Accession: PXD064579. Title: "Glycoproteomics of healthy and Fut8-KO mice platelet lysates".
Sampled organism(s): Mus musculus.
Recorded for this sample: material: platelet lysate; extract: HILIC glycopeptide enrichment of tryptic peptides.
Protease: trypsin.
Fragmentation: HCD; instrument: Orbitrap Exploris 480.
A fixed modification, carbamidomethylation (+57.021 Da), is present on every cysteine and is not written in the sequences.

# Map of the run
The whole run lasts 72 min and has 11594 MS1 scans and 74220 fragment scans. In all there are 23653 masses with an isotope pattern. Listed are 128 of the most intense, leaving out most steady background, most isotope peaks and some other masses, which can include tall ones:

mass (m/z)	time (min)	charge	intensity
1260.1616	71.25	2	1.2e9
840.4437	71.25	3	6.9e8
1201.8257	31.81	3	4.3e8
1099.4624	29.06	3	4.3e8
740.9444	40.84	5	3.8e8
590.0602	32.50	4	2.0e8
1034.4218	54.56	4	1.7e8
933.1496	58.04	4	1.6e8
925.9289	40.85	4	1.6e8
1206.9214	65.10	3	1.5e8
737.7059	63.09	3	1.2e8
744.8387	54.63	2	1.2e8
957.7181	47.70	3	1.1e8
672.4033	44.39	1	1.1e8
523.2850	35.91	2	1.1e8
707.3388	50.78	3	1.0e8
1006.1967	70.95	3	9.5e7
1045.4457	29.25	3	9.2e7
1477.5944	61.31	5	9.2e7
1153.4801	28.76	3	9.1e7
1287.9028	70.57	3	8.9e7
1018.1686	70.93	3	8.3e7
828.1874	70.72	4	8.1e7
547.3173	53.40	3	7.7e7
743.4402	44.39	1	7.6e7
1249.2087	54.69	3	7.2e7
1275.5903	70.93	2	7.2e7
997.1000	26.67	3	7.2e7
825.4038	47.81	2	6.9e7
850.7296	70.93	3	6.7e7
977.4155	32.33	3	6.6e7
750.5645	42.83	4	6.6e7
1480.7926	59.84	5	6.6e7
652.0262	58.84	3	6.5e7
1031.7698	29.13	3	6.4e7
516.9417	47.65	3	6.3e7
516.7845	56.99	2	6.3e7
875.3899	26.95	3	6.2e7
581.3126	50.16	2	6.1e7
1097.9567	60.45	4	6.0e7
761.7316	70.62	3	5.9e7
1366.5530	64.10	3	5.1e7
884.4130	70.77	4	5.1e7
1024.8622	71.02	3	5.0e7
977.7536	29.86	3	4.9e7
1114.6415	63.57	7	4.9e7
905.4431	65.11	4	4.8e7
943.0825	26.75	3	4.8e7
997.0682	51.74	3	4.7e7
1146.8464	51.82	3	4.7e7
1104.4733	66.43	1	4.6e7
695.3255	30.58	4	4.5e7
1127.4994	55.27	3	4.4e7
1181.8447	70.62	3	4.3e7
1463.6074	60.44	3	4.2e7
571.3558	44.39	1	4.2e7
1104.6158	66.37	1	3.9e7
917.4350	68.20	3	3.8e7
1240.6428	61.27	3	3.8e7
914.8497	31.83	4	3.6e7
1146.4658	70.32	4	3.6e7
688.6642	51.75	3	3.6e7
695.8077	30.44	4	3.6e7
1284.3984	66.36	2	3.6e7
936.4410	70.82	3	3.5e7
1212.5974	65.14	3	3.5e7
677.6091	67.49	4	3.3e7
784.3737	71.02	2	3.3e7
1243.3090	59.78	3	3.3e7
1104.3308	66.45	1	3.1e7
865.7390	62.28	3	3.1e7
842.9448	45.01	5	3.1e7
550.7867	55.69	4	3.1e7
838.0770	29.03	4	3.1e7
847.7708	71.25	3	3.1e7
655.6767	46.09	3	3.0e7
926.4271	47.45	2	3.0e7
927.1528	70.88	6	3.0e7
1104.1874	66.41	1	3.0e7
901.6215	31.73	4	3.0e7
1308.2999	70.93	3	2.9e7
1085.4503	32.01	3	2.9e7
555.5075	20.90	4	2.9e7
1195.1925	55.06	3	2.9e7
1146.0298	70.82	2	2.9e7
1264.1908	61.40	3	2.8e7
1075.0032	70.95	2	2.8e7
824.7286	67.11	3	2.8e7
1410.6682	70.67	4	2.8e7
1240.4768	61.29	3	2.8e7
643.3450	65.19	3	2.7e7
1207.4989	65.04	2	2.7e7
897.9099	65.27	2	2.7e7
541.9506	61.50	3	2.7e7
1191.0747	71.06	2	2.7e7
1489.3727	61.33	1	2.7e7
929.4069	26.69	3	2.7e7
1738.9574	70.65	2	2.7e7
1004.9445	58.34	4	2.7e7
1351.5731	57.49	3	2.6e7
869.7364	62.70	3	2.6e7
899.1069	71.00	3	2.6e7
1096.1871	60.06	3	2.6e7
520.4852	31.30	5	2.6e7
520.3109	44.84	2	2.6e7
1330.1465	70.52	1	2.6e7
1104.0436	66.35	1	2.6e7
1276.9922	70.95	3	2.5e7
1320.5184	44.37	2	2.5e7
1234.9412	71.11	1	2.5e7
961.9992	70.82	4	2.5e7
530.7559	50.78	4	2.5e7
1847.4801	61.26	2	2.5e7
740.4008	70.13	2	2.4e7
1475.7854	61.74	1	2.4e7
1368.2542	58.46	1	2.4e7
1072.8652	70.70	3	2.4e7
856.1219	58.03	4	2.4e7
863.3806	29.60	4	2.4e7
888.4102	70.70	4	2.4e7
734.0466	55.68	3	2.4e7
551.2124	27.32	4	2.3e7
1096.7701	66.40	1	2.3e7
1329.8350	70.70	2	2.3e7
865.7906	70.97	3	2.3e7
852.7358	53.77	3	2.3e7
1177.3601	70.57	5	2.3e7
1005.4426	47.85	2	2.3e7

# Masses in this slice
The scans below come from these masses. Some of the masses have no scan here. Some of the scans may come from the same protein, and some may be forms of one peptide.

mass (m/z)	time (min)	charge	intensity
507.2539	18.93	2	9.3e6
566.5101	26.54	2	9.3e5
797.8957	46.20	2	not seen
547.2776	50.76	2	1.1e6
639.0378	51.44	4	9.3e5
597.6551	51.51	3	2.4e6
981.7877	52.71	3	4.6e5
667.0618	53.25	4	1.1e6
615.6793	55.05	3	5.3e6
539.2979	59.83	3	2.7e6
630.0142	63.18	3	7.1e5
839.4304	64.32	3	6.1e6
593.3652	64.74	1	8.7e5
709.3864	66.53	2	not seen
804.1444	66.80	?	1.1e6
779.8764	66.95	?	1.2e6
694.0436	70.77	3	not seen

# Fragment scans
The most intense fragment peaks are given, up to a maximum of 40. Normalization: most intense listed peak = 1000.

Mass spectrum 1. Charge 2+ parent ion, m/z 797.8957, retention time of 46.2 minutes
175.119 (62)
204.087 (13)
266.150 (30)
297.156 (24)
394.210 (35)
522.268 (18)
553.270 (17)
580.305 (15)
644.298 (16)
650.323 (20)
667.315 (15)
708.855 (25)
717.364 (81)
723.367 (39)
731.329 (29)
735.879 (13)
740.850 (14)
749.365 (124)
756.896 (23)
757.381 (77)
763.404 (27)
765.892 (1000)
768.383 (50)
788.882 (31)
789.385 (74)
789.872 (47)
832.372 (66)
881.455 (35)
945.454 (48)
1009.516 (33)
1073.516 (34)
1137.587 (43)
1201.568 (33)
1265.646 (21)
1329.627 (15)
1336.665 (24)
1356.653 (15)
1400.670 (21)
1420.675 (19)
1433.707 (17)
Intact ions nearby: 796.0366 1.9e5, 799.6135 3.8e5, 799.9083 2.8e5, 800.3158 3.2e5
Matched peaks: 175.119 is y1; 644.298 is y5; 731.329 is y6; 832.372 is y7; 945.454 is y8; 1073.516 is y9; 1201.568 is y10; 1329.627 is y11; 1400.670 is y12; 749.365 is y13 2+; 266.150 is b3; 394.210 is b4; 522.268 is b5; 650.323 is b6; 763.404 is b7; 1420.675 is b13; 881.455 is y8-CH4SO; 1009.516 is y9-CH4SO; 1336.665 is y12-CH4SO; 717.364 is y13-CH4SO 2+; 740.850 is y13-NH3 2+; 765.892 is p-CH4SO 2+; 788.882 is p-H2O 2+; 789.385 is p-NH3 2+; 297.156 is int PAQ; 553.270 is int PAQQQ
Rank 1: PPAQQQITSGQM[Oxidation]HR, probability 0.90
Protein: Talin-1 (Tln1, P26039)

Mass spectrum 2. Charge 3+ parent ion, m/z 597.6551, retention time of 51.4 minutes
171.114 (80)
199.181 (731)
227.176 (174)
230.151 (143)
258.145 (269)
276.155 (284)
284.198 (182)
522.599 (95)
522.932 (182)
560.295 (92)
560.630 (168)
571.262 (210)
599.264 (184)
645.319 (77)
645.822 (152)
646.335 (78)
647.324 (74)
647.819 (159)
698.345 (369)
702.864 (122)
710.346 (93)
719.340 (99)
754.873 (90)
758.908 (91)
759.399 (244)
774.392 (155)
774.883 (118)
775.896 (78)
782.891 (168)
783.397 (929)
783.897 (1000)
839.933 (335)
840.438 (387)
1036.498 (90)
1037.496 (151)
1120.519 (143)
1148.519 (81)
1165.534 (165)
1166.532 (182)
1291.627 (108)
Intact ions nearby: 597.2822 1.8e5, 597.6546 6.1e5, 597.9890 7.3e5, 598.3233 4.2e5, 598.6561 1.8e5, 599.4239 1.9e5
Matched peaks: 276.155 is y2; 1036.498 is y8; 1165.534 is y9; 647.324 is y10 2+; 782.891 is y13 2+; 227.176 is b2; 284.198 is b3; 258.145 is y2-H2O; 1148.519 is y9-NH3; 774.392 is y13-NH3 2+; 199.181 is a2; 1166.532 is y9 isotope
Rank 1: LLGITKECVMRVDEK, probability 0.90
Protein: Talin-1 (Tln1, P26039)

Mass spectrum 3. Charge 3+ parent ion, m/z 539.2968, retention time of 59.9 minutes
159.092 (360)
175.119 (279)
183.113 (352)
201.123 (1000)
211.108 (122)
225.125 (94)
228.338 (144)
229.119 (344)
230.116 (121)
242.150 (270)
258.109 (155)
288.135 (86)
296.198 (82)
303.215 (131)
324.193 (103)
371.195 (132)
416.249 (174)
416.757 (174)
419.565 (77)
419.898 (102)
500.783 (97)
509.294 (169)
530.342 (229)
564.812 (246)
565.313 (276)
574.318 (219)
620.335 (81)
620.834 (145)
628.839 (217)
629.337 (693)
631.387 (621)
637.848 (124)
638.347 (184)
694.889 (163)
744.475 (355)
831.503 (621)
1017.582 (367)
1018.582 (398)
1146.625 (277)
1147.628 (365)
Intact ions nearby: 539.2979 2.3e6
Matched peaks: 175.119 is y1; 303.215 is y2; 530.342 is y4; 631.387 is y5; 744.475 is y6; 831.503 is y7; 416.249 is y7 2+; 1017.582 is y8; 509.294 is y8 2+; 1146.625 is y9; 637.848 is y10 2+; 229.119 is b2; 500.783 is y8-NH3 2+; 564.812 is y9-H2O 2+; 628.839 is y10-H2O 2+; 629.337 is y10-NH3 2+; 211.108 is b2-H2O; 324.193 is b3-H2O; 201.123 is a2; 242.150 is int IQ; 258.109 is int QE; 371.195 is int IQE; 159.092 is imm. W; 565.313 is y9-H2O 2+ isotope; 638.347 is y10 2+ isotope; 1018.582 is y8 isotope; 1147.628 is y9 isotope
Rank 1: EVIQEWSLTNIKR, probability 0.99
Protein: Talin-1 (Tln1, P26039)

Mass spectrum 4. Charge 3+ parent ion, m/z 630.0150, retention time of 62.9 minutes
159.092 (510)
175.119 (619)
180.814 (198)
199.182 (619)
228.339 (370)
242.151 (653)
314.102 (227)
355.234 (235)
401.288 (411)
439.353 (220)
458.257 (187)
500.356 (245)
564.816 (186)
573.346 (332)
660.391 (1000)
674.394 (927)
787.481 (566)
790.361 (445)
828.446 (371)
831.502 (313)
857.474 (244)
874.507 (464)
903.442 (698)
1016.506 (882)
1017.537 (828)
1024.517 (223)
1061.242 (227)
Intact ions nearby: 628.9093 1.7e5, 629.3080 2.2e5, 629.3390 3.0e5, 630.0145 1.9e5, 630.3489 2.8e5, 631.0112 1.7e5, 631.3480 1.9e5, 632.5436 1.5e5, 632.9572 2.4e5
Matched peaks: 175.119 is y1; 573.346 is y4; 674.394 is y5; 787.481 is y6; 874.507 is y7; 458.257 is b4; 828.446 is b7; 857.474 is b14 2+; 159.092 is imm. W
Rank 1: TKEVIQEWSLTNIK[Carbamyl]R, probability 0.90
Protein: Talin-1 (Tln1, P26039)

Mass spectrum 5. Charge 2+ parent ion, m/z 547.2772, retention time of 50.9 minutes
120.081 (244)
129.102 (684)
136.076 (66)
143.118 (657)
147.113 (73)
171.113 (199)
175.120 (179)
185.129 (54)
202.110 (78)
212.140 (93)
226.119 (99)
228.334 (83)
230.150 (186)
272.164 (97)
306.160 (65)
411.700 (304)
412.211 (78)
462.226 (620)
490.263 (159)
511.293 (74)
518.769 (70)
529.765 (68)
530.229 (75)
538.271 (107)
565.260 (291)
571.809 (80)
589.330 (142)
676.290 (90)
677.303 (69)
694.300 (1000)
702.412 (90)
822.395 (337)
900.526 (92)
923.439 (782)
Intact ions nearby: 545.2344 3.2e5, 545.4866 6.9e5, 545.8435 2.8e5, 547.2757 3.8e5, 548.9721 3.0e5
Matched peaks: 175.120 is y1; 306.160 is y2; 565.260 is y4; 694.300 is y5; 822.395 is y6; 411.700 is y6 2+; 923.439 is y7; 462.226 is y7 2+; 518.769 is y8 2+; 171.113 is b2; 272.164 is b3; 676.290 is y5-H2O; 511.293 is b5-H2O; 143.118 is a2; 538.271 is p-H2O 2+; 212.140 is int TK-H2O; 230.150 is int TK
Rank 1: GITKECVMR, probability 0.99
Protein: Talin-1 (Tln1, P26039)

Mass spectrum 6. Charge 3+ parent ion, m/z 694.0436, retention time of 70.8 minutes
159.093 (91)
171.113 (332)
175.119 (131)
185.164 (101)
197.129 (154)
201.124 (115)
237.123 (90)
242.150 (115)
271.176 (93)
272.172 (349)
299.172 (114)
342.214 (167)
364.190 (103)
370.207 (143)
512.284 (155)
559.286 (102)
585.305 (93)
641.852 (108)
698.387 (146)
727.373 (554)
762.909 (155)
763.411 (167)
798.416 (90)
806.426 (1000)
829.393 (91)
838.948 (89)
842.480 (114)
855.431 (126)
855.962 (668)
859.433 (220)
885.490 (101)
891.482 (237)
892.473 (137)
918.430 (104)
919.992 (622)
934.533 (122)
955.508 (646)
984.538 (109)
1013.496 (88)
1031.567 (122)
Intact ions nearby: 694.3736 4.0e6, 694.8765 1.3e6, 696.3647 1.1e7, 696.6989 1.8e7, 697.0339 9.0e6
Matched peaks: 175.119 is y1; 272.172 is y2; 559.286 is y5; 727.373 is y7; 364.190 is y7 2+; 855.431 is y8; 1013.496 is y10; 585.305 is y11 2+; 641.852 is y12 2+; 698.387 is y13 2+; 762.909 is y14 2+; 806.426 is y15 2+; 855.962 is y16 2+; 891.482 is y17 2+; 919.992 is y18 2+; 955.508 is y19 2+; 171.113 is b2; 242.150 is b3; 299.172 is b4; 370.207 is b5; 271.176 is a4; 342.214 is a5; 763.411 is y14 2+ isotope
Rank 1: GLAGAVSELLRSAQPASAEPR, probability 0.99
Protein: Talin-1 (Tln1, P26039)

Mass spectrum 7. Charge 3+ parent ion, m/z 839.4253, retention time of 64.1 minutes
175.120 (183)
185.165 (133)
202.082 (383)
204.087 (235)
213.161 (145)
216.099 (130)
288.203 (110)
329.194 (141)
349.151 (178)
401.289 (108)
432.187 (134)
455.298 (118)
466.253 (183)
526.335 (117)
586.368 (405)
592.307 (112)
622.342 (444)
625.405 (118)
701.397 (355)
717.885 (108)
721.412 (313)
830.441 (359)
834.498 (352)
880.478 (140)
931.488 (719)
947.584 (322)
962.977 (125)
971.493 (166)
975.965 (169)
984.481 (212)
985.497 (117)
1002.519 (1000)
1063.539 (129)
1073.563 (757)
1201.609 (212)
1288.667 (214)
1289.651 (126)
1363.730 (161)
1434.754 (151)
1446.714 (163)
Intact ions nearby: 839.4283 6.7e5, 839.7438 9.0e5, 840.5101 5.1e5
Matched peaks: 175.120 is y1; 288.203 is y2; 401.289 is y3; 586.368 is y5; 701.397 is y6; 830.441 is y7; 931.488 is y8; 466.253 is y8 2+; 1002.519 is y9; 1073.563 is y10; 1201.609 is y11; 1288.667 is y12; 1446.714 is y14; 213.161 is b2; 455.298 is b4; 526.335 is b5; 625.405 is b6; 971.493 is b9; 985.497 is y9-NH3; 592.307 is y11-H2O 2+; 185.165 is a2; 216.099 is int SQ
Rank 1: LVAK[Carbamyl]AVEGCVSASQAATEDGQLLR, probability 0.90
Protein: Talin-1 (Tln1, P26039)

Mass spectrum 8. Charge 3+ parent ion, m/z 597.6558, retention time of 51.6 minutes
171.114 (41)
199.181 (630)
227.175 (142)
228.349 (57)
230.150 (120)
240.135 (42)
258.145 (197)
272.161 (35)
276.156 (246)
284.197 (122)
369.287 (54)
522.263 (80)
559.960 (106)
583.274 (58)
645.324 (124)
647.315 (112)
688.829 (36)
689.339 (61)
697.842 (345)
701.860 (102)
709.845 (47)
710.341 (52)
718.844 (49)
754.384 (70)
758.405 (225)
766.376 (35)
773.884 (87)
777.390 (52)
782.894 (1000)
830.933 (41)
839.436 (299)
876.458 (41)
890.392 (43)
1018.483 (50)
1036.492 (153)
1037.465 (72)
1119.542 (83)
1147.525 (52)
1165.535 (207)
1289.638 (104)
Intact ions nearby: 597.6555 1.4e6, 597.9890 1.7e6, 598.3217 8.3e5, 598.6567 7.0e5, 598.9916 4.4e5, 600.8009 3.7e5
The same precursor as scan 2 and at about the same time. Shared peaks include scan 2's b2, b3, y2, y8, y9, y10 2+ and y13 2+.
Matched peaks: 276.156 is y2; 777.390 is y6; 876.458 is y7; 1036.492 is y8; 1165.535 is y9; 583.274 is y9 2+; 647.315 is y10 2+; 697.842 is y11 2+; 754.384 is y12 2+; 782.894 is y13 2+; 522.263 is y13 3+; 839.436 is y14 2+; 559.960 is y14 3+; 227.175 is b2; 284.197 is b3; 758.405 is b13 2+; 258.145 is y2-H2O; 1018.483 is y8-H2O; 1147.525 is y9-H2O; 773.884 is y13-H2O 2+; 199.181 is a2; 171.114 is int LG; 230.150 is int TK; 272.161 is int GIT
Rank 1: LLGITKECVMRVDEK, probability 0.99
Protein: Talin-1 (Tln1, P26039)

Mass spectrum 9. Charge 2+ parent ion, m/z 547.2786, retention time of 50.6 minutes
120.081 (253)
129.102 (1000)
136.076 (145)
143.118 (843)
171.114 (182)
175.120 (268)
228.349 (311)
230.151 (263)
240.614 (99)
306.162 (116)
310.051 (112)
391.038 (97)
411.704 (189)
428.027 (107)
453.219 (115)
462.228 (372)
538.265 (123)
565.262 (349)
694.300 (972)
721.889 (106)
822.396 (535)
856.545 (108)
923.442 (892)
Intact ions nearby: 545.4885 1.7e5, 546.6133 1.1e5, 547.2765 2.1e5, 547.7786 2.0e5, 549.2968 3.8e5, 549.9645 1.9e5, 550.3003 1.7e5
The same precursor as scan 5 and at about the same time. Shared peaks include scan 5's y1, y2, y4, y5, y6, y6 2+, y7 and y7 2+.
Matched peaks: 175.120 is y1; 306.162 is y2; 565.262 is y4; 694.300 is y5; 822.396 is y6; 411.704 is y6 2+; 923.442 is y7; 462.228 is y7 2+; 171.114 is b2; 453.219 is y7-H2O 2+; 143.118 is a2; 230.151 is int TK
Rank 1: GITKECVMR, probability 0.99
Protein: Talin-1 (Tln1, P26039)

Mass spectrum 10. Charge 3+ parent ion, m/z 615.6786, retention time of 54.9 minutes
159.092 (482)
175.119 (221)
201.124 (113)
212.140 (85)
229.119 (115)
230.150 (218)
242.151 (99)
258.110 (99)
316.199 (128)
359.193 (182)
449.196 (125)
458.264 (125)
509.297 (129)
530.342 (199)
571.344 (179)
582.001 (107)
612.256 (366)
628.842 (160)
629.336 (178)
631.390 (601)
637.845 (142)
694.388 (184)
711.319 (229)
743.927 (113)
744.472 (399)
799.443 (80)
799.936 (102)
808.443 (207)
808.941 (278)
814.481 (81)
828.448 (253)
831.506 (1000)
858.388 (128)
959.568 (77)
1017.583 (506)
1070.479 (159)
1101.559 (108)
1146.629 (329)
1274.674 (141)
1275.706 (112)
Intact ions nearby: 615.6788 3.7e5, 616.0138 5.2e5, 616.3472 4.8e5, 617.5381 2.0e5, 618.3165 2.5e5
Compared with scan 4, this peptide measures about 43.01 Da lighter. Shared peaks include that scan's b4, b7 and y1. Shifted by that mass: that scan's y4 to 530.342, y5 to 631.390, y6 to 744.472, y7 to 831.506.
Matched peaks: 175.119 is y1; 530.342 is y4; 631.390 is y5; 316.199 is y5 2+; 744.472 is y6; 831.506 is y7; 1017.583 is y8; 509.297 is y8 2+; 1146.629 is y9; 1274.674 is y10; 637.845 is y10 2+; 694.388 is y11 2+; 743.927 is y12 2+; 808.443 is y13 2+; 582.001 is y14 3+; 230.150 is b2; 359.193 is b3; 458.264 is b4; 571.344 is b5; 828.448 is b7; 1101.559 is b9; 814.481 is y7-NH3; 628.842 is y10-H2O 2+; 629.336 is y10-NH3 2+; 799.443 is y13-H2O 2+; 799.936 is y13-NH3 2+; 212.140 is b2-H2O; 201.124 is int SL; 229.119 is int EV; 242.151 is int IQ; 258.110 is int QE; 159.092 is imm. W; 808.941 is y13 2+ isotope
Rank 1: TKEVIQEWSLTNIKR, probability 0.99
Protein: Talin-1 (Tln1, P26039)

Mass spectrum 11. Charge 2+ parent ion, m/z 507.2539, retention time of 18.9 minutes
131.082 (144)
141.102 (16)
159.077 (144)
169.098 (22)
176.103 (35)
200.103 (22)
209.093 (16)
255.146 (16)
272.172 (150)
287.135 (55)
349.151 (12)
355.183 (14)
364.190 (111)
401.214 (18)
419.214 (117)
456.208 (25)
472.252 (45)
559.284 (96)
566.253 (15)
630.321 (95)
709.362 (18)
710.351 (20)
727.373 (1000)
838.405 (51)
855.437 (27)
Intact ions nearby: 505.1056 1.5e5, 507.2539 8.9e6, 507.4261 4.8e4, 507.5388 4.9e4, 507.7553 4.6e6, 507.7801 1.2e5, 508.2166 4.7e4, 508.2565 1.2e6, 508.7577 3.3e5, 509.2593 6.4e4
Relative to scan 6, the neutral mass is about 1066.62 Da lighter. Shared peaks include scan 6's y2, y5, y7, y7 2+ and y8.
Matched peaks: 272.172 is y2; 401.214 is y3; 472.252 is y4; 559.284 is y5; 630.321 is y6; 727.373 is y7; 364.190 is y7 2+; 855.437 is y8; 159.077 is b2; 287.135 is b3; 255.146 is y2-NH3; 709.362 is y7-H2O; 710.351 is y7-NH3; 355.183 is y7-H2O 2+; 838.405 is y8-NH3; 419.214 is y8-H2O 2+; 131.082 is a2; 141.102 is int PA-CO; 169.098 is int PA; 200.103 is int AQ; 456.208 is int PASAE
Rank 1: SAQPASAEPR, probability 0.99
Protein: Talin-1 (Tln1, P26039)

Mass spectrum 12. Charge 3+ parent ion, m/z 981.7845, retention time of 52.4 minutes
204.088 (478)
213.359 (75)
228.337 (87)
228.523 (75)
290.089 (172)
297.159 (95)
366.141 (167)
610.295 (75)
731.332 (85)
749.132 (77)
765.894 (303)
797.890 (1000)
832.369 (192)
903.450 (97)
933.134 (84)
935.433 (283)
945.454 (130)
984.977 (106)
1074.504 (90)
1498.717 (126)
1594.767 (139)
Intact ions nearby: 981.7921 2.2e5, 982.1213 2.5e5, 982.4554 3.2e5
Relative to scan 1, the neutral mass is about 1348.55 Da heavier. Shared peaks include scan 1's y6, y7 and y8.
Matched peaks: 731.332 is y6; 832.369 is y7; 945.454 is y8; 1594.767 is y14; 797.890 is y14 2+; 935.433 is y17 2+; 984.977 is y18 2+; 765.894 is y14-CH4SO 2+
Rank 1: SGASGPENFQVGSMPPAQQQITSGQM[Oxidation]HR, probability 0.60
Protein: Talin-1 (Tln1, P26039), if the peptide is right

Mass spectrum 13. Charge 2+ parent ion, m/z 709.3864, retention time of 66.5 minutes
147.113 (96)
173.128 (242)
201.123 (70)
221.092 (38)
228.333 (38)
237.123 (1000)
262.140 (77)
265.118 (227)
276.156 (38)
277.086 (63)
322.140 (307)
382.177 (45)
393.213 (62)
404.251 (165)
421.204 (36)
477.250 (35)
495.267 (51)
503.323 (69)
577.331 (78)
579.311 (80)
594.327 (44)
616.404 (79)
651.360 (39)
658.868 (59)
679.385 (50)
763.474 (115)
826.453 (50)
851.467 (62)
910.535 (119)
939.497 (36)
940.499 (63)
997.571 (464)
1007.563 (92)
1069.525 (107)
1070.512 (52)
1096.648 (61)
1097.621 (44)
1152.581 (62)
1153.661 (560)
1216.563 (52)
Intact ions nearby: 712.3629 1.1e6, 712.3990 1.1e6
Matched peaks: 147.113 is y1; 276.156 is y2; 404.251 is y3; 503.323 is y4; 616.404 is y5; 763.474 is y6; 910.535 is y7; 997.571 is y8; 1096.648 is y9; 1153.661 is y10; 577.331 is y10 2+; 658.868 is y11 2+; 265.118 is b2; 322.140 is b3; 421.204 is b4; 237.123 is a2; 393.213 is a4; 221.092 is int YG; 382.177 is int SFF
Rank 1: TYGVSFFLVKEK, probability 0.99
Protein: Talin-1 (Tln1, P26039) (or a close relative)

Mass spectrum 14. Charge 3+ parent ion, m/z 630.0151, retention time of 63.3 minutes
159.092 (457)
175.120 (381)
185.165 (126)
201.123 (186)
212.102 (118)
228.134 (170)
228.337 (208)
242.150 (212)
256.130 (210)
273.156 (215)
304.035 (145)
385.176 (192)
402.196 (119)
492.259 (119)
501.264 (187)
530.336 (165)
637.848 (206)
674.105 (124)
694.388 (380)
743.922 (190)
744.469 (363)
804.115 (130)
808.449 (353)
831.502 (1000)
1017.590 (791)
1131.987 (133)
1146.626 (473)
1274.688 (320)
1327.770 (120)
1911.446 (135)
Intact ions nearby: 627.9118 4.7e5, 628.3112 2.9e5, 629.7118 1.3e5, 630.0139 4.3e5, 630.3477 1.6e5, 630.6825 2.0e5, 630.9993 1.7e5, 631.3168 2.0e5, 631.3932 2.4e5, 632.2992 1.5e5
Compared with scan 10, the neutral mass is about 43.01 Da heavier. Recurring here: scan 10's y7, y8, y9, y10, y10 2+, y11 2+, y12 2+ and y13 2+. Moved by the same mass: that scan's b2 to 273.156, b3 to 402.196, b4 to 501.264.
Matched peaks: 175.120 is y1; 530.336 is y4; 744.469 is y6; 831.502 is y7; 1017.590 is y8; 1146.626 is y9; 1274.688 is y10; 637.848 is y10 2+; 694.388 is y11 2+; 743.922 is y12 2+; 808.449 is y13 2+; 273.156 is b2; 402.196 is b3; 501.264 is b4; 256.130 is b2-NH3; 385.176 is b3-NH3; 201.123 is int SL; 228.134 is int NI; 242.150 is int IQ; 159.092 is imm. W
Rank 1: TK[Carbamyl]EVIQEWSLTNIKR, probability 0.90
Protein: Talin-1 (Tln1, P26039)

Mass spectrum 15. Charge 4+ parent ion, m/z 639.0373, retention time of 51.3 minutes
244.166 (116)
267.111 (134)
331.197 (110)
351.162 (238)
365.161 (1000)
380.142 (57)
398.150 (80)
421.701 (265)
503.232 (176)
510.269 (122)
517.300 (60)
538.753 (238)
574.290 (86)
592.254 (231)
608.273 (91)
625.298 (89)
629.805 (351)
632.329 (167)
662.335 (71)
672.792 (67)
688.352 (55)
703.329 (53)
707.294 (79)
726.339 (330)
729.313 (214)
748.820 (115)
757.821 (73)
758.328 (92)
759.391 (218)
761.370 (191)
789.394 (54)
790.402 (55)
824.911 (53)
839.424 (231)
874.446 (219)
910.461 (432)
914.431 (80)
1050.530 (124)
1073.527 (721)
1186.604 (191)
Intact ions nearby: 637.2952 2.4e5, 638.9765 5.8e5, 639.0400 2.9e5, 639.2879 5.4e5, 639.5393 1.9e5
Matched peaks: 244.166 is y2; 331.197 is y3; 517.300 is y5; 632.329 is y6; 761.370 is y7; 874.446 is y8; 914.431 is b8; 608.273 is b11 2+; 672.792 is b12 2+; 707.294 is b13-H2O 2+; 757.821 is b14-H2O 2+; 758.328 is b14-NH3 2+
Rank 1: SKDHFGLEGDEESTM[Oxidation]LEDSVSPK, probability 0.90
Protein: Talin-1 (Tln1, P26039)
Likely co-fragmented peptide: HEMPPHIYAITDTAYR/3 at m/z 638.98, with 267.111 is b2; 398.150 is b3; 510.269 is y4; 592.254 is b5; 625.298 is y5; 726.339 is y6; 729.313 is b6; 839.424 is y7; 910.461 is y8; 1073.527 is y9

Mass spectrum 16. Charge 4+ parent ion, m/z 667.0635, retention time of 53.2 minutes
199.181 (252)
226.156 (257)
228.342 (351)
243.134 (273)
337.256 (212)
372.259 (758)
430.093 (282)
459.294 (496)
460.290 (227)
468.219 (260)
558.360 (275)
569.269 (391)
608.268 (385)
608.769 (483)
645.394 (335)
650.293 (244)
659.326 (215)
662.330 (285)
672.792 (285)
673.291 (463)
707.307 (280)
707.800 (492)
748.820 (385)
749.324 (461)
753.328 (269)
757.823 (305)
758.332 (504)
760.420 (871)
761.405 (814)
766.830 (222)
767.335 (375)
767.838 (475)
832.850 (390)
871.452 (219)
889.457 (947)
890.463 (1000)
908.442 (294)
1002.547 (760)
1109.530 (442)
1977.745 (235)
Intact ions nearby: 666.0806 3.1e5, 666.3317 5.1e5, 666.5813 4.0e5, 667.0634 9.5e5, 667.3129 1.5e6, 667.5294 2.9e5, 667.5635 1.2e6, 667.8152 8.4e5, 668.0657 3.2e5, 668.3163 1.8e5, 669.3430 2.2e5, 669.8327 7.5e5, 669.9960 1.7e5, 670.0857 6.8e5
Matched peaks: 372.259 is y3; 459.294 is y4; 558.360 is y5; 645.394 is y6; 760.420 is y7; 889.457 is y8; 1002.547 is y9; 468.219 is b4; 608.268 is b11 2+; 672.792 is b12 2+; 766.830 is b14 2+; 871.452 is y8-H2O; 707.307 is b13-H2O 2+; 707.800 is b13-NH3 2+; 757.823 is b14-H2O 2+; 226.156 is int PK; 243.134 is int LE; 608.769 is b11 2+ isotope; 673.291 is b12 2+ isotope; 767.335 is b14 2+ isotope; 767.838 is b14 2+ 2nd isotope; 890.463 is y8 isotope
Rank 1: SKDHFGLEGDEESTMLEDSVSPKK, probability 0.90
Protein: Talin-1 (Tln1, P26039)

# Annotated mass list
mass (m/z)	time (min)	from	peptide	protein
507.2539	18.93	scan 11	SAQPASAEPR	Tln1
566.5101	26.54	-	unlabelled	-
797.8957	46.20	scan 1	PPAQQQITSGQM[Oxidation]HR	Tln1
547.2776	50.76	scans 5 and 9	GITKECVMR	Tln1
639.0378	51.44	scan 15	SKDHFGLEGDEESTM[Oxidation]LEDSVSPK	Tln1
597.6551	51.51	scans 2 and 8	LLGITKECVMRVDEK	Tln1
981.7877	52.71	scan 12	SGASGPENFQVGSMPPAQQQITSGQM[Oxidation]HR (uncertain)	Tln1, if the peptide is right
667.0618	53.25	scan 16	SKDHFGLEGDEESTMLEDSVSPKK	Tln1
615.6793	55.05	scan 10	TKEVIQEWSLTNIKR	Tln1
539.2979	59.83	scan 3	EVIQEWSLTNIKR	Tln1
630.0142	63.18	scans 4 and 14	TKEVIQEWSLTNIK[Carbamyl]R	Tln1
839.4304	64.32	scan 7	LVAK[Carbamyl]AVEGCVSASQAATEDGQLLR	Tln1
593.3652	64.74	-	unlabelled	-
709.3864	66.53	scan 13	TYGVSFFLVKEK	Tln1 (or a close relative)
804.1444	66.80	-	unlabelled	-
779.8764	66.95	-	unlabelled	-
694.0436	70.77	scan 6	GLAGAVSELLRSAQPASAEPR	Tln1

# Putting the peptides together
- Scans 1, 2, 3, 4, 5, 6, 7, 8, 9, 10, 11, 13, 14, 15 and 16: 11 peptides of Talin-1 (Tln1, P26039). These scans cover residues 307-318, 329-358, 405-428, 469-482, 614-634 and 742-765 of its 2541 residues. 1 of the peptides could also come from a close relative. Scan 12 may belong here too.